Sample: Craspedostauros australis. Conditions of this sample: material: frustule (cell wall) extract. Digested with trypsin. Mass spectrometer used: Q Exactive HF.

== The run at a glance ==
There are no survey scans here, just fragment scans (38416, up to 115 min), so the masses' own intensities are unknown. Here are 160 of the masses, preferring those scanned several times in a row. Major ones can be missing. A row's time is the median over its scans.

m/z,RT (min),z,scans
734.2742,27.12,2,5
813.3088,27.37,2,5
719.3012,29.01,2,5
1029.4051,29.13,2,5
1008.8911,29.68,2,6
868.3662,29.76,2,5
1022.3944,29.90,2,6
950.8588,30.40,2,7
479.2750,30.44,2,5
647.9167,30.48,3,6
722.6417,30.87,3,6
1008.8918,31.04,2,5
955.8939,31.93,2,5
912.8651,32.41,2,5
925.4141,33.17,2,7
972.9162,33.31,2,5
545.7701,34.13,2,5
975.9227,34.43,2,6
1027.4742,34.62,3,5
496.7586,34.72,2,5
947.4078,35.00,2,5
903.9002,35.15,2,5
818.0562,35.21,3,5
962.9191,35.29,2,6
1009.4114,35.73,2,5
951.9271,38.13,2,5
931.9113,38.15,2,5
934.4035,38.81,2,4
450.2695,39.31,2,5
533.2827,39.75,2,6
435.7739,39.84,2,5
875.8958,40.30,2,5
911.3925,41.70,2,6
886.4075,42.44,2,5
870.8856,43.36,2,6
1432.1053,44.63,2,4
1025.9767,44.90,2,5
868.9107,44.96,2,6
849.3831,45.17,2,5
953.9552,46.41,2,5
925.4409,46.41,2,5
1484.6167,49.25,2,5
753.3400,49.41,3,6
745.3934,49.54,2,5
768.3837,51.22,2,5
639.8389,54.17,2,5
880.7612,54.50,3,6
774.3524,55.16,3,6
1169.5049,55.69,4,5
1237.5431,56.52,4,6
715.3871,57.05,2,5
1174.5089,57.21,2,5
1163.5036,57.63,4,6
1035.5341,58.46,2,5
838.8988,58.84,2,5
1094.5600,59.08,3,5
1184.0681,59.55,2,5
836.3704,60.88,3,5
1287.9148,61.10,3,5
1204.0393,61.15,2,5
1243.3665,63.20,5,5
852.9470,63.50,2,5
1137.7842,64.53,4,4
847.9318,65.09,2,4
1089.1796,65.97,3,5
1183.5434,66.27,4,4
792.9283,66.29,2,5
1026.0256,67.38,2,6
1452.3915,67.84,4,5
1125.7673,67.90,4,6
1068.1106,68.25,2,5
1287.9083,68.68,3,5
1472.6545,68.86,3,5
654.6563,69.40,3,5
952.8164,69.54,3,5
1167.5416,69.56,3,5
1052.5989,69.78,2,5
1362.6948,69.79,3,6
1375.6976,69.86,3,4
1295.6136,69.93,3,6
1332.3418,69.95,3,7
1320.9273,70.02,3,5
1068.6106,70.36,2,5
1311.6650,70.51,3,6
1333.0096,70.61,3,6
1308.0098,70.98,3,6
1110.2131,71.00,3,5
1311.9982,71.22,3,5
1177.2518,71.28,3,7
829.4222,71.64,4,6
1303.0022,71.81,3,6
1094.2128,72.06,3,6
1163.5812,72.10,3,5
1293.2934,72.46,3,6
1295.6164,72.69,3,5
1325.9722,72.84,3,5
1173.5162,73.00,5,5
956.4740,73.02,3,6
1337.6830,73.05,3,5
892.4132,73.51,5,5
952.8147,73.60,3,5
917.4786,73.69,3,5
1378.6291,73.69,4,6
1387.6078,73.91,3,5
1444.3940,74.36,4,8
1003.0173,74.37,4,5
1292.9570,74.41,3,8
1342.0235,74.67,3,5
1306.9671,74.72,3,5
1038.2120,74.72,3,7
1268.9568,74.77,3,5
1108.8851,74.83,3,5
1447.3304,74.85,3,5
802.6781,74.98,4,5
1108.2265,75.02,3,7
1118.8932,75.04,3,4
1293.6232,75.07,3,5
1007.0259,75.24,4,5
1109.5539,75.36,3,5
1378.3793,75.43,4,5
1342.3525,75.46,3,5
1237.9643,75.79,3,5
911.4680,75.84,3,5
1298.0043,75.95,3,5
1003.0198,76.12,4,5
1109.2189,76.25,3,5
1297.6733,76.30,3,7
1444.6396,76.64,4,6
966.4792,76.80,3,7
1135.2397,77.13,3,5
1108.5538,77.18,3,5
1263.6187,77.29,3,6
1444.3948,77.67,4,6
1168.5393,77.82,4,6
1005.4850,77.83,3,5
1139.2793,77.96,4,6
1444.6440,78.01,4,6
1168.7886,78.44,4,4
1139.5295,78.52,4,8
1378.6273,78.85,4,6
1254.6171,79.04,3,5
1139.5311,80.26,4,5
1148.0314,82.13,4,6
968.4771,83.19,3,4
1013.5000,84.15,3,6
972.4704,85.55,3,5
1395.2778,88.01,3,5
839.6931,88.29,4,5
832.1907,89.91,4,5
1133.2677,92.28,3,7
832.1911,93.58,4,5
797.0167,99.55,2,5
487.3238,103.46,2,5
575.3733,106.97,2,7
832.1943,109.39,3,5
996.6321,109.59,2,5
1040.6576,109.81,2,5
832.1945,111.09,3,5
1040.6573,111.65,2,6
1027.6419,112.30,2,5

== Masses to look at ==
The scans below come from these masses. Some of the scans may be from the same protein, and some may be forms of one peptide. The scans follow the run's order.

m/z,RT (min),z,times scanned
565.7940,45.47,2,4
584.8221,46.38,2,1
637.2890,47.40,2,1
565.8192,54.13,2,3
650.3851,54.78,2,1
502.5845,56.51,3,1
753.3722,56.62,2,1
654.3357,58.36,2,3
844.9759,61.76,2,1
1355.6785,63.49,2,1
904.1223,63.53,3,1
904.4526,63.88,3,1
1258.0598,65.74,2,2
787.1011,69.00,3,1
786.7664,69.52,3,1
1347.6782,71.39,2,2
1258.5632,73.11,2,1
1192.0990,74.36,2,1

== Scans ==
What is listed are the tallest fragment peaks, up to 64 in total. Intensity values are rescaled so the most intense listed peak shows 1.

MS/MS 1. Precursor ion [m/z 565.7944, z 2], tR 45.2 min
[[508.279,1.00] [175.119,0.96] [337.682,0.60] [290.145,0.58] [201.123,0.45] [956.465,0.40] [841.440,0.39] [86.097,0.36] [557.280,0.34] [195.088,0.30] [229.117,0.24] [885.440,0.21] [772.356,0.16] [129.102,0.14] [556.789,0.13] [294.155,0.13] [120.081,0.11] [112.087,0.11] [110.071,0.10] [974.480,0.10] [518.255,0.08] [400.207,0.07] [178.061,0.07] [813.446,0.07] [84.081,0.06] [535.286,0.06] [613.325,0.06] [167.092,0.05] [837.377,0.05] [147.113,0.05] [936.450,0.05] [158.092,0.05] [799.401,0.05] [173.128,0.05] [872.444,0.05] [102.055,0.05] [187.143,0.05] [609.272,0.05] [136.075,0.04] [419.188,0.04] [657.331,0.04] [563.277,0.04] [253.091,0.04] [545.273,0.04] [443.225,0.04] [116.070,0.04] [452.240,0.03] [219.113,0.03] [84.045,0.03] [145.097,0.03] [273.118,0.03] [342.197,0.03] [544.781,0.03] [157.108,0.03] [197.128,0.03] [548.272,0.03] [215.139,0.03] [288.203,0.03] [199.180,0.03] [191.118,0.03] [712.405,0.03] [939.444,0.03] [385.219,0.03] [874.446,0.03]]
Ion assignments: y1 175.119, y2 290.145, y3 419.188, y4 518.255, y5++ 337.682, y8++ 508.279, b2 229.117, b5 613.325, b7 841.440, b8 956.465, y1-H2O 157.108, y1-NH3 158.092, y2-NH3 273.118, y5-NH3 657.331, y6-NH3 772.356, y7-NH3 885.440, y7-NH3++ 443.225, b8-NH3 939.444, a2 201.123, a7 813.446, p-H2O++ 556.789, p-NH3++ 557.280, int LDR 385.219, immonium E-H2O 84.045, immonium L/I 86.097, immonium E 102.055, immonium R-NH3 112.087
Ranking:
1. DLLDRVEDR (prob. 0.99)
Source protein: DUF7467 domain-containing protein (CAUS1442_LOCUS12173, A0A7R9WZC0)

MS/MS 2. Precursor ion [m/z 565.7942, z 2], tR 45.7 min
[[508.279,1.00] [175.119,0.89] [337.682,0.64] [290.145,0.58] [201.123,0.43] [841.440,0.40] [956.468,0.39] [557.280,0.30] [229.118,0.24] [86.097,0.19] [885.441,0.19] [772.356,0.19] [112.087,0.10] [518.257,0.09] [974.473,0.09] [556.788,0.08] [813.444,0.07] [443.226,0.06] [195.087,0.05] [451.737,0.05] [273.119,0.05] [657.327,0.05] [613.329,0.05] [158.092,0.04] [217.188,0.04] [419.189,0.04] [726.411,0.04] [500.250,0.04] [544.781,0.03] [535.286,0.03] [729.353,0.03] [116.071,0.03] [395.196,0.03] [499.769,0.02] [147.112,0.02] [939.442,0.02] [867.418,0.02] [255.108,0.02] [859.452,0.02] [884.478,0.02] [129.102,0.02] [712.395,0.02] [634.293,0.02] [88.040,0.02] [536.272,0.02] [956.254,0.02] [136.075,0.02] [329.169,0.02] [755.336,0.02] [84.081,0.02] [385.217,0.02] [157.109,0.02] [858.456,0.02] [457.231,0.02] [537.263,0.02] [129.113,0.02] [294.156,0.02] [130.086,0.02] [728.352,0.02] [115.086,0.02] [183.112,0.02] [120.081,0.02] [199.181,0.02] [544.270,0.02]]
Same precursor as scan 1. The peaks in common include that scan's b7, b8, y1, y2, y3, y4, y5++ and y8++.
Ion assignments: y1 175.119, y2 290.145, y3 419.189, y4 518.257, y5++ 337.682, y6++ 395.196, y7++ 451.737, y8++ 508.279, b2 229.118, b4 457.231, b5 613.329, b6 712.395, b7 841.440, b8 956.468, y1-H2O 157.109, y1-NH3 158.092, y2-NH3 273.119, y4-H2O 500.250, y5-NH3 657.327, y5-NH3++ 329.169, y6-NH3 772.356, y7-NH3 885.441, y7-NH3++ 443.226, y8-NH3++ 499.769, b8-NH3 939.442, a1 88.040, a2 201.123, a7 813.444, p-H2O++ 556.788, p-NH3++ 557.280, int LDR 385.217, immonium L/I 86.097, immonium R-NH3 112.087, immonium R 129.113
Ranking:
1. DLLDRVEDR (prob. 0.99)
Source protein: DUF7467 domain-containing protein (CAUS1442_LOCUS12173, A0A7R9WZC0)

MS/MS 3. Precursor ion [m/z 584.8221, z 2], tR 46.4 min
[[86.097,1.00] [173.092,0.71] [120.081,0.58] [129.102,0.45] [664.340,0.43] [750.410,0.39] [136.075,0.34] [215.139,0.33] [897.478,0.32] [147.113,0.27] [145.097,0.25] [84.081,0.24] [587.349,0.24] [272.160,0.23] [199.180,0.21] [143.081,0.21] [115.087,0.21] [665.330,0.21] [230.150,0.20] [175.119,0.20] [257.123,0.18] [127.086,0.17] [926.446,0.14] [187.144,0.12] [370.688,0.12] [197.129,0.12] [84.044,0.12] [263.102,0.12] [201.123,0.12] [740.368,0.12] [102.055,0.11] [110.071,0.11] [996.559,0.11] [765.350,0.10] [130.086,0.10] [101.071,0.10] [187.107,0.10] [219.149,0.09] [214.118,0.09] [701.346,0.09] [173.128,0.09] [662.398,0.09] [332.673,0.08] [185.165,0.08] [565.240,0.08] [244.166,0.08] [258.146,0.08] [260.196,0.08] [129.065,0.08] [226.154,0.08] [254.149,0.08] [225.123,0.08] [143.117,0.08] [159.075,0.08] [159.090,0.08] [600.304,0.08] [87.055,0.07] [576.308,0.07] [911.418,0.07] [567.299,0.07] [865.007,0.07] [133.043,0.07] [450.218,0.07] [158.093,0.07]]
Ion assignments: y1 147.113, y2 260.196, y6 587.349, y7 750.410, y8 897.478, y9 996.559, b2 173.092, b3 272.160, y1-H2O 129.102, y1-NH3 130.086, b3-H2O 254.149, a2 145.097, a3 244.166, p-NH3++ 576.308, int VN 214.118, immonium K-NH3 84.081, immonium L/I 86.097, immonium N 87.055, immonium F 120.081, immonium Y 136.075
Ranking:
1. TAVFYGGVNIK (prob. 0.95)
Source protein: RNA helicase (CAUS1442_LOCUS6435, A0A7R9ZN86)

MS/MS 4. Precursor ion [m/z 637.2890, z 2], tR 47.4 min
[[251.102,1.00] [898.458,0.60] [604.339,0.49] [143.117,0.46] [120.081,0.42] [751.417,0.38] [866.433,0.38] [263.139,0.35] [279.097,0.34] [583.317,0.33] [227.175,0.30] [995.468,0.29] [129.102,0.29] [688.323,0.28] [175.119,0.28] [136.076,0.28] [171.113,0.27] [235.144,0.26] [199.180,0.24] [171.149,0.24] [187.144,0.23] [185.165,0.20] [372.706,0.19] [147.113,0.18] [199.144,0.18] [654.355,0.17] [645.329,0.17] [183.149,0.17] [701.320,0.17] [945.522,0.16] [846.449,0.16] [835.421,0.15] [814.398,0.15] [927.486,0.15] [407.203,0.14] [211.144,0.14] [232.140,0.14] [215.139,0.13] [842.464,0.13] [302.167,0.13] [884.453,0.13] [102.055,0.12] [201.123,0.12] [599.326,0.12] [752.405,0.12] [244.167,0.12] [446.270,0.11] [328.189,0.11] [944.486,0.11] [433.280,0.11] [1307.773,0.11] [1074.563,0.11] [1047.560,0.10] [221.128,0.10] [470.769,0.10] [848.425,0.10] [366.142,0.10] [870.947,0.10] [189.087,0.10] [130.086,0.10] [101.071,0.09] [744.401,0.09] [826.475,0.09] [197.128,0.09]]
Ion assignments: y1 175.119, y2 232.140, y4 446.270, y6 604.339, y7 751.417, y8 866.433, y9 995.468, b2 279.097, y8-H2O 848.425, a2 251.102, immonium E 102.055, immonium F 120.081, immonium Y 136.076
Ranking:
1. DYEDFGTTLGR (prob. 0.99)
Source protein: Uncharacterized protein (CAUS1442_LOCUS8828, A0A7R9WX27)

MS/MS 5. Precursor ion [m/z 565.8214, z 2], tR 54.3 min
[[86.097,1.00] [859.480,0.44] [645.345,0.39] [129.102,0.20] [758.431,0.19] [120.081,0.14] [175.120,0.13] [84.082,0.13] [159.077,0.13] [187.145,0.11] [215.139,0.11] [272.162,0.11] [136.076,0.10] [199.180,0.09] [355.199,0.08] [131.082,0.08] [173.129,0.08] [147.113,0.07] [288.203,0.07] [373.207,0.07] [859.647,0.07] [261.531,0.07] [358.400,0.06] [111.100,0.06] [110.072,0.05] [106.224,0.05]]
Ion assignments: y1 175.120, y2 288.203, y5 645.345, y6 758.431, y7 859.480, b2 159.077, b3 272.162, b4 373.207, b4-H2O 355.199, a2 131.082, int IT-CO 187.145, int IT 215.139, immonium L/I 86.097
Ranking:
1. SAITINGWLR (prob. 0.95)
Source protein: Photosystem I P700 chlorophyll a apoprotein A1 (CAUS1442_LOCUS3367, A0A7R9WQQ3)

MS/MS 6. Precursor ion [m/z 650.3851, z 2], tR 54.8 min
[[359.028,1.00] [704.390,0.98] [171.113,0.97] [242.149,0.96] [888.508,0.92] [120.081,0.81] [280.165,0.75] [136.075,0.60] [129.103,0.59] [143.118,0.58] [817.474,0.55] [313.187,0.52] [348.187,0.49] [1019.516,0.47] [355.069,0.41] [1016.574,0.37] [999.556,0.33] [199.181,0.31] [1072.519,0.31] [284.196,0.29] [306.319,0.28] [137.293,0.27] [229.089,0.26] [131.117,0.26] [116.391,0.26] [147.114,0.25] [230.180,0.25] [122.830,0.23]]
Ion assignments: y1 147.114, y3 348.187, y7 704.390, y8 817.474, y9 888.508, y10 1016.574, b2 171.113, b3 284.196, y1-H2O 129.103, y10-NH3 999.556, a2 143.118, int LQ 242.149, int LQA 313.187
Ranking:
1. AVLQALGSVLSNK (prob. 0.99)
Source protein: Serine hydroxymethyltransferase-like domain-containing protein (CAUS1442_LOCUS1994, A0A7R9WN30)

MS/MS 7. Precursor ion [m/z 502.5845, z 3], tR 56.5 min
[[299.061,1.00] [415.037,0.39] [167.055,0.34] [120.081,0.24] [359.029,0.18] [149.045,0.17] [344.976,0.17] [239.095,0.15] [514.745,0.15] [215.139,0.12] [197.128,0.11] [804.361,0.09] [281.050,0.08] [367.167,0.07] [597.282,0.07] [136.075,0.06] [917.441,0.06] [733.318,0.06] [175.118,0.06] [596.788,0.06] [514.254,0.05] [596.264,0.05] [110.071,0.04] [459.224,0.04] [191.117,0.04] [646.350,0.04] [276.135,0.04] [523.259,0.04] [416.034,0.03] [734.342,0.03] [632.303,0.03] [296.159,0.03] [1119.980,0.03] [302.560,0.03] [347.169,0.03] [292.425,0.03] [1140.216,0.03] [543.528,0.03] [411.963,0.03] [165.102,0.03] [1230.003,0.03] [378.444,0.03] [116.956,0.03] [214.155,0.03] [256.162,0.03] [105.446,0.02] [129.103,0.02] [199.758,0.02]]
Ion assignments: y1 175.118, y4 596.264, y5 733.318, y5++ 367.167, y6 804.361, y7 917.441, y7++ 459.224, y8++ 523.259, y9++ 596.788, y10++ 632.303, y8-H2O++ 514.254, y8-NH3++ 514.745, b3-H2O 296.159, a2 215.139, int AFQ 347.169, immonium H 110.071, immonium F 120.081, immonium Y 136.075
Ranking:
1. ELAFQIAHEYER (prob. 0.99)
Source protein: RNA helicase (CAUS1442_LOCUS6435, A0A7R9ZN86)

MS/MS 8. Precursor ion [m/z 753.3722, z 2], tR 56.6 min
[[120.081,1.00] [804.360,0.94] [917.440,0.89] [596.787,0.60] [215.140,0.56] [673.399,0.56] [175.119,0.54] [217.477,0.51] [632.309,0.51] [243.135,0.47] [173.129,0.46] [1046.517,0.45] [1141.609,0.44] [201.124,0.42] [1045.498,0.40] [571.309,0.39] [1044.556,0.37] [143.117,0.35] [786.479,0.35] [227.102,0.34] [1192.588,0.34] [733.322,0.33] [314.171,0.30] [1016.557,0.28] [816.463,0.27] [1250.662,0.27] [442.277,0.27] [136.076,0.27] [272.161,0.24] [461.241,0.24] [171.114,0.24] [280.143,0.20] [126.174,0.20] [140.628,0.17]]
Same neutral mass as scan 7, in a different charge state and at about the same time. Recurring here: that scan's y1, y5, y6, y7, y9++ and y10++.
Ion assignments: y1 175.119, y5 733.322, y6 804.360, y7 917.440, y8 1045.498, y9 1192.588, y9++ 596.787, y10++ 632.309, b2 243.135, b3 314.171, b4 461.241, a2 215.140, immonium F 120.081, immonium Y 136.076
Ranking:
1. ELAFQIAHEYER (prob. 0.99)
Source protein: RNA helicase (CAUS1442_LOCUS6435, A0A7R9ZN86)

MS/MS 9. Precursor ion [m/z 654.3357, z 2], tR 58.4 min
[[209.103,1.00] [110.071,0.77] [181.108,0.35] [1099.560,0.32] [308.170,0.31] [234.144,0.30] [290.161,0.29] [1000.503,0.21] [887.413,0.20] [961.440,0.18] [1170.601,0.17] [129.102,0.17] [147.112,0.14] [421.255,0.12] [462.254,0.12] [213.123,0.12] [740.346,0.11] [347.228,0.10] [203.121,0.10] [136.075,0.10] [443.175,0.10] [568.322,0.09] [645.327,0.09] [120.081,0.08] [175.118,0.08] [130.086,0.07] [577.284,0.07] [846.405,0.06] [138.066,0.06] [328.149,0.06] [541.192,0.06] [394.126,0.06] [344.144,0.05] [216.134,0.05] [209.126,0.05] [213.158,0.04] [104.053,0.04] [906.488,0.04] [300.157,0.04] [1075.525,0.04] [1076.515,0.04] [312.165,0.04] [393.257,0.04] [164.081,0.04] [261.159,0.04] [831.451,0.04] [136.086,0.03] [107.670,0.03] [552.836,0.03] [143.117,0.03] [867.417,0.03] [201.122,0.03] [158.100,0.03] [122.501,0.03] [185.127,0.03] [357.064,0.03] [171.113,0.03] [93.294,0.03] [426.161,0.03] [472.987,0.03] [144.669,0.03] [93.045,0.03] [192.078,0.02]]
Ion assignments: y1 147.112, y2 234.144, y3 347.228, y4 462.254, y5 577.284, y6 740.346, y7 887.413, y8 1000.503, y9 1099.560, y10 1170.601, b2 209.103, b3 308.170, b4 421.255, b5 568.322, b7 846.405, b8 961.440, y1-H2O 129.102, y1-NH3 130.086, y2-H2O 216.134, b3-H2O 290.161, a2 181.108, a4 393.257, p-H2O++ 645.327, int AV-CO 143.117, int AV 171.113, int LS 201.122, int VI 213.158, int IF 261.159, int DDL 344.144, int YDD 394.126, int FYDD 541.192, immonium H 110.071, immonium F 120.081, immonium Y 136.075
Ranking:
1. HAVIFYDDLSK (prob. 0.99)
Source protein: ATP synthase subunit alpha, mitochondrial (CAUS1442_LOCUS2065, A0A7R9ZKA9)

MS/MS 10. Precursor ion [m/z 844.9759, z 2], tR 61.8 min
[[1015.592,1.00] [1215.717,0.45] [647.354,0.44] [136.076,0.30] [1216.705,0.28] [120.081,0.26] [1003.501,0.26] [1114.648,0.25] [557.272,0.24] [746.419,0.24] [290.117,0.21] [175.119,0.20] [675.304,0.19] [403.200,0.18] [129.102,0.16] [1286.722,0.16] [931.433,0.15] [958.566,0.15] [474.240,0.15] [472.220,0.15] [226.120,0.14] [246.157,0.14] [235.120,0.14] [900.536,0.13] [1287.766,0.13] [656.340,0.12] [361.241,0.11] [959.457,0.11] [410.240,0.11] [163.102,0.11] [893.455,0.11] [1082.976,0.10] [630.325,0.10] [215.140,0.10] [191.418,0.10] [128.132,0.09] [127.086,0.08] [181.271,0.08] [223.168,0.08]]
Ion assignments: y1 175.119, y5 647.354, y6 746.419, y8 958.566, y9 1015.592, y10 1114.648, y11 1215.717, y12 1286.722, b3 290.117, b4 403.200, b5 474.240, y5-NH3 630.325, b3-CH4SO 226.120, b5-CH4SO 410.240, b6-H2O 557.272, b7-H2O 656.340, immonium F 120.081
Ranking:
1. AAM[+15.9949]LATVGIVVPEFVR (prob. 0.99)
Source protein: Plastid light harvesting protein (CAUS1442_LOCUS3231, A0A7R9WPE2)

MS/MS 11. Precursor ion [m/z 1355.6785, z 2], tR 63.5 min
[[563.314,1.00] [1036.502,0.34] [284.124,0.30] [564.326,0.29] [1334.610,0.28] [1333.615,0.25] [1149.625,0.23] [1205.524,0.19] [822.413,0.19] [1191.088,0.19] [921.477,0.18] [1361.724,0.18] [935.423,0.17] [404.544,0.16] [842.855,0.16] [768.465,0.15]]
Ion assignments: y5 563.314, y7 822.413, y8 921.477, y9 1036.502
Ranking:
1. ELSPGESTTAM[+15.9949]EVVLLDVC[+57.0215]VPGVYK selected as M+1 (prob. 0.55)
2. ELSP[+15.9949]GESTTAMEVVLLDVC[+57.0215]VPGVYK selected as M+1 (prob. 0.05)
3. anything else (prob. 0.40)
Source protein: DUF7467 domain-containing protein (CAUS1442_LOCUS12173, A0A7R9WZC0), if the peptide is right

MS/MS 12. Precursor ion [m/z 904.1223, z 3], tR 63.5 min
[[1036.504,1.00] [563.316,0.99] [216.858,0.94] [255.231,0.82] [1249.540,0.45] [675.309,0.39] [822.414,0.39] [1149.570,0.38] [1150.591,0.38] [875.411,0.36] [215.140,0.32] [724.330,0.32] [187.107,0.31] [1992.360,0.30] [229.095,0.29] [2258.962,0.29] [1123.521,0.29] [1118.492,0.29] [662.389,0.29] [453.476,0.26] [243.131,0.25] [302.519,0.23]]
Ion assignments: y5 563.316, y6 662.389, y7 822.414, y9 1036.504, b2 243.131, b12 1249.540, a2 215.140
Ranking:
1. ELSPGESTTAM[+15.9949]EVVLLDVC[+57.0215]VPGVYK selected as M+1 (prob. 0.80)
2. ELSP[+15.9949]GESTTAMEVVLLDVC[+57.0215]VPGVYK selected as M+1 (prob. 0.10)
Source protein: DUF7467 domain-containing protein (CAUS1442_LOCUS12173, A0A7R9WZC0)

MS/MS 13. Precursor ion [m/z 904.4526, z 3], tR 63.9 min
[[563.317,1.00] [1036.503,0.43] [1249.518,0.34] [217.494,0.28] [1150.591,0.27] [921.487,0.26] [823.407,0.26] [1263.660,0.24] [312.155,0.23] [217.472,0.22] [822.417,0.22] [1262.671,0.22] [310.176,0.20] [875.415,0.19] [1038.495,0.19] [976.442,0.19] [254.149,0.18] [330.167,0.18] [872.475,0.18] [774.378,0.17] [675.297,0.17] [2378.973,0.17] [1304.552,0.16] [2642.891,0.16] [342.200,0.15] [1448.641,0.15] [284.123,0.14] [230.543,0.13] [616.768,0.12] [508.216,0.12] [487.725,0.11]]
Ion assignments: y2 310.176, y5 563.317, y7 822.417, y8 921.487, y9 1036.503, y11 1262.671, b3 330.167, b12 1249.518, b3-H2O 312.155, int VPG 254.149, int PGE 284.123, int LLD 342.200
Ranking:
1. ELSPGESTTAM[+15.9949]EVVLLDVC[+57.0215]VPGVYK selected as M+2 (prob. 0.75)
2. ELSP[+15.9949]GESTTAMEVVLLDVC[+57.0215]VPGVYK selected as M+2 (prob. 0.10)
Source protein: DUF7467 domain-containing protein (CAUS1442_LOCUS12173, A0A7R9WZC0)

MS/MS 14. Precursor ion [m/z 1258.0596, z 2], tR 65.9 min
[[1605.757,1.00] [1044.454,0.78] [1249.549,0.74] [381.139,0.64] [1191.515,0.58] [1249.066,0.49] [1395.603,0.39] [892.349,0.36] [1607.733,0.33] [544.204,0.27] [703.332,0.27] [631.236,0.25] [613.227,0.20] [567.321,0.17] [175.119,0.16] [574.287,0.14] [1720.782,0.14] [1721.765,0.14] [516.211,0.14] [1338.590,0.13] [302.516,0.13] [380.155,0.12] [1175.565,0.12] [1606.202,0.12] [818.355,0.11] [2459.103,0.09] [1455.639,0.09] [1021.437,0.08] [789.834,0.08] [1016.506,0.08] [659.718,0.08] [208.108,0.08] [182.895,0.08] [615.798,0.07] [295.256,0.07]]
Ion assignments: y1 175.119, y5 574.287, y6 703.332, y7 818.355, y9 1044.454, y10 1191.515, y11 1338.590, y12 1395.603, y14 1605.757, y15 1720.782, b2-H2O 208.108, b4-H2O 380.155, b4-NH3 381.139, b5-NH3 544.204, b6-NH3 631.236, b8-H2O 892.349, p-H2O++ 1249.066, p-NH3++ 1249.549
Ranking:
1. QPGDYSFDPLGFFPEDEAAQER (prob. 0.90)
Source protein: Plastid light harvesting protein (CAUS1442_LOCUS3231, A0A7R9WPE2)

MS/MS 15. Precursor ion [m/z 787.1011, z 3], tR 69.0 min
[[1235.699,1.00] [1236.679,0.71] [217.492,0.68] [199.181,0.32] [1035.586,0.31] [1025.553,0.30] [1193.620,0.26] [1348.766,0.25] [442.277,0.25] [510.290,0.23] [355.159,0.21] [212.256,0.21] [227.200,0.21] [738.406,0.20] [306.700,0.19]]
Ion assignments: y8 1025.553, y10 1235.699, y11 1348.766, b19++ 1035.586, a2 199.181, int PQE 355.159
Ranking:
1. LLDAGVSPQEIPLPHEFLLNR selected as M+1 (prob. 0.60)
2. anything else (prob. 0.40)
Source protein: Photosystem I P700 chlorophyll a apoprotein A1 (CAUS1442_LOCUS3367, A0A7R9WQQ3), if the peptide is right

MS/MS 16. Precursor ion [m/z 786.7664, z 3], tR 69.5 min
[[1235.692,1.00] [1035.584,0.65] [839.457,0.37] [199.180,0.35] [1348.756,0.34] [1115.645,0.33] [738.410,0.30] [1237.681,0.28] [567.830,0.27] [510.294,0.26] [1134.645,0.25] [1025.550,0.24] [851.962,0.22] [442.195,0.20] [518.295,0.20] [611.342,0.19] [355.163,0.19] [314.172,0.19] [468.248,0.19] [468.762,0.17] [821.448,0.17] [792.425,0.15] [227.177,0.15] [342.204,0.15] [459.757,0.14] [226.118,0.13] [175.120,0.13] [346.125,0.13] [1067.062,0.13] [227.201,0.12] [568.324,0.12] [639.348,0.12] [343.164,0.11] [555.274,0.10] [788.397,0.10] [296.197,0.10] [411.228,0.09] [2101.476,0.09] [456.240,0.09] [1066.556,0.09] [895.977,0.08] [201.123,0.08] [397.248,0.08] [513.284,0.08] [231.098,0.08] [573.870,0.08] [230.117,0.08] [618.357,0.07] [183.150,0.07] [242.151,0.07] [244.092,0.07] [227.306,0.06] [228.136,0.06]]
Ion assignments: y1 175.120, y8 1025.550, y8++ 513.284, y10 1235.692, y10++ 618.357, y11 1348.756, y14++ 851.962, y19++ 1066.556, b2 227.177, b3 342.204, b19++ 1035.584, y7-NH3++ 456.240, a2 199.180, int AGV 228.136, int DAG 244.092, int DAGV 343.164, int PQE 355.163, int SPQE 442.195, int PQEI 468.248, y19++ iso1 1067.062
Ranking:
1. LLDAGVSPQEIPLPHEFLLNR (prob. 0.90)
Source protein: Photosystem I P700 chlorophyll a apoprotein A1 (CAUS1442_LOCUS3367, A0A7R9WQQ3)

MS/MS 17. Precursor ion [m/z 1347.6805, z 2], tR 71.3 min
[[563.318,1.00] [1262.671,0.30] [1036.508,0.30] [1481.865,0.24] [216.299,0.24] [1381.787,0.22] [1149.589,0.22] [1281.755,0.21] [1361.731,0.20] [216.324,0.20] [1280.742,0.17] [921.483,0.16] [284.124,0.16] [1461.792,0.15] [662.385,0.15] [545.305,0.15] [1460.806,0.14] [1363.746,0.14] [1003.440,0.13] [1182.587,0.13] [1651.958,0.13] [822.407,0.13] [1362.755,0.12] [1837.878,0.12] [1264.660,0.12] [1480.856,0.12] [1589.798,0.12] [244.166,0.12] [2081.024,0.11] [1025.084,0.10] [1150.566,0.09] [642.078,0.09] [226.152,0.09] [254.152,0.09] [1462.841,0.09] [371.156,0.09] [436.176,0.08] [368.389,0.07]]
Ion assignments: y5 563.318, y6 662.385, y7 822.407, y8 921.483, y9 1036.508, y10 1149.589, y11 1262.671, y12 1361.731, y13 1460.806, y19 2081.024, y22++ 1182.587, int PGE 284.124, int SPGE 371.156
Ranking:
1. ELSPGESTTAMEVVLLDVC[+57.0215]VPGVYK selected as M+1 (prob. 0.90)
Source protein: DUF7467 domain-containing protein (CAUS1442_LOCUS12173, A0A7R9WZC0)

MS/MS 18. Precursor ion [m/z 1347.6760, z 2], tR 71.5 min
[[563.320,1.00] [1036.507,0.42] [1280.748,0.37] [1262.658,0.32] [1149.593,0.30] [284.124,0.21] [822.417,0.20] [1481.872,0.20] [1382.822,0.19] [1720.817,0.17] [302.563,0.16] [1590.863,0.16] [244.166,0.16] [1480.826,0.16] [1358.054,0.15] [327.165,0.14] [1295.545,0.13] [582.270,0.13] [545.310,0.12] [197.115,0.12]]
Ion assignments: y5 563.320, y7 822.417, y9 1036.507, y10 1149.593, y11 1262.658, int PGE 284.124
Ranking:
1. ELSPGESTTAMEVVLLDVC[+57.0215]VPGVYK selected as M+1 (prob. 0.60)
2. anything else (prob. 0.40)
Source protein: DUF7467 domain-containing protein (CAUS1442_LOCUS12173, A0A7R9WZC0), if the peptide is right

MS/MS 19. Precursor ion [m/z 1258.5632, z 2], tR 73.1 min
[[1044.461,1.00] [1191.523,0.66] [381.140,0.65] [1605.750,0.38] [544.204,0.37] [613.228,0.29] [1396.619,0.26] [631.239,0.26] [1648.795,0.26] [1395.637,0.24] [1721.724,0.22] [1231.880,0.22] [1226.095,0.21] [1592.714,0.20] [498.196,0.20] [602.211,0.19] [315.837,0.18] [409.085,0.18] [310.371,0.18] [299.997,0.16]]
Ion assignments: y9 1044.461, y10 1191.523, y12 1395.637, y14 1605.750, b4-NH3 381.140, b5-NH3 544.204, b6-NH3 631.239
Ranking:
1. QPGDYSFDPLGFFPEDEAAQER selected as M+1 (prob. 0.60)
2. anything else (prob. 0.40)
Source protein: Plastid light harvesting protein (CAUS1442_LOCUS3231, A0A7R9WPE2), if the peptide is right

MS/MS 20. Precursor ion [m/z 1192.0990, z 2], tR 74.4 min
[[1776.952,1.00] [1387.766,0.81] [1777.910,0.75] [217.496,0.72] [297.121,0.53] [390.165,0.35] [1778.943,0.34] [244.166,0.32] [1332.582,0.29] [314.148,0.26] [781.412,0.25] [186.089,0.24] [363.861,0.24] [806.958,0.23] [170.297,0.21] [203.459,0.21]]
Ion assignments: y13 1387.766, y16 1776.952, b2 186.089, b3 314.148, b3-NH3 297.121, int YEP 390.165
Ranking:
1. QGQYEPYEPEEVVASLFIGVK selected as M+1 (prob. 0.60)
2. anything else (prob. 0.40)
Source protein: ATP synthase subunit alpha, mitochondrial (CAUS1442_LOCUS2065, A0A7R9ZKA9), if the peptide is right

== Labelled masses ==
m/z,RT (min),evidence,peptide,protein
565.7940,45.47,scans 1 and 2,DLLDRVEDR,DUF7467 domain-containing protein (A0A7R9WZC0)
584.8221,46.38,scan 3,TAVFYGGVNIK,RNA helicase (A0A7R9ZN86)
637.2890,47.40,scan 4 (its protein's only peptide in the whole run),DYEDFGTTLGR,Uncharacterized protein (A0A7R9WX27) (rests on one peptide)
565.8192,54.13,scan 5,SAITINGWLR,Photosystem I P700 chlorophyll a apoprotein A1 (A0A7R9WQQ3)
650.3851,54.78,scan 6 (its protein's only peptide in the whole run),AVLQALGSVLSNK,Serine hydroxymethyltransferase-like domain-containing protein (A0A7R9WN30) (rests on one peptide)
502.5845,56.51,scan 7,ELAFQIAHEYER,RNA helicase (A0A7R9ZN86)
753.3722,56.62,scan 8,ELAFQIAHEYER,RNA helicase (A0A7R9ZN86)
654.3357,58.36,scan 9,HAVIFYDDLSK,"ATP synthase subunit alpha, mitochondrial (A0A7R9ZKA9)"
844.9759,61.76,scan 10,AAM[+15.9949]LATVGIVVPEFVR,Plastid light harvesting protein (A0A7R9WPE2)
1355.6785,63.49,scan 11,ELSPGESTTAM[+15.9949]EVVLLDVC[+57.0215]VPGVYK selected as M+1 (uncertain),"DUF7467 domain-containing protein (A0A7R9WZC0), if the peptide is right"
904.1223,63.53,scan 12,ELSPGESTTAM[+15.9949]EVVLLDVC[+57.0215]VPGVYK selected as M+1 (site uncertain),DUF7467 domain-containing protein (A0A7R9WZC0)
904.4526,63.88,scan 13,ELSPGESTTAM[+15.9949]EVVLLDVC[+57.0215]VPGVYK selected as M+2 (site uncertain),DUF7467 domain-containing protein (A0A7R9WZC0)
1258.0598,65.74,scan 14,QPGDYSFDPLGFFPEDEAAQER,Plastid light harvesting protein (A0A7R9WPE2)
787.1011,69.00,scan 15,LLDAGVSPQEIPLPHEFLLNR selected as M+1 (uncertain),"Photosystem I P700 chlorophyll a apoprotein A1 (A0A7R9WQQ3), if the peptide is right"
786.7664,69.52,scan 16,LLDAGVSPQEIPLPHEFLLNR,Photosystem I P700 chlorophyll a apoprotein A1 (A0A7R9WQQ3)
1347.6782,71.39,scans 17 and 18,ELSPGESTTAMEVVLLDVC[+57.0215]VPGVYK selected as M+1,DUF7467 domain-containing protein (A0A7R9WZC0)
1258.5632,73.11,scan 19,QPGDYSFDPLGFFPEDEAAQER selected as M+1 (uncertain),"Plastid light harvesting protein (A0A7R9WPE2), if the peptide is right"
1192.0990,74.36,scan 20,QGQYEPYEPEEVVASLFIGVK selected as M+1 (uncertain),"ATP synthase subunit alpha, mitochondrial (A0A7R9ZKA9), if the peptide is right"

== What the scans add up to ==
- Scans 1, 2, 12, 13 and 17: 2 peptides of DUF7467 domain-containing protein (CAUS1442_LOCUS12173, A0A7R9WZC0). These scans cover residues 146-179 of its 209 residues. Scans 11 and 18 may belong here too.
- Scans 3, 7 and 8: 2 peptides of RNA helicase (CAUS1442_LOCUS6435, A0A7R9ZN86). These scans cover residues 105-116 and 126-136 of its 407 residues.
- Scans 5 and 16: 2 peptides of Photosystem I P700 chlorophyll a apoprotein A1 (CAUS1442_LOCUS3367, A0A7R9WQQ3). These scans cover residues 227-247 and 639-648 of its 747 residues. Scan 15 may belong here too.
- Scans 10 and 14: 2 peptides of Plastid light harvesting protein (CAUS1442_LOCUS3231, A0A7R9WPE2). These scans cover residues 84-99 and 151-172 of its 206 residues. Scan 19 may belong here too.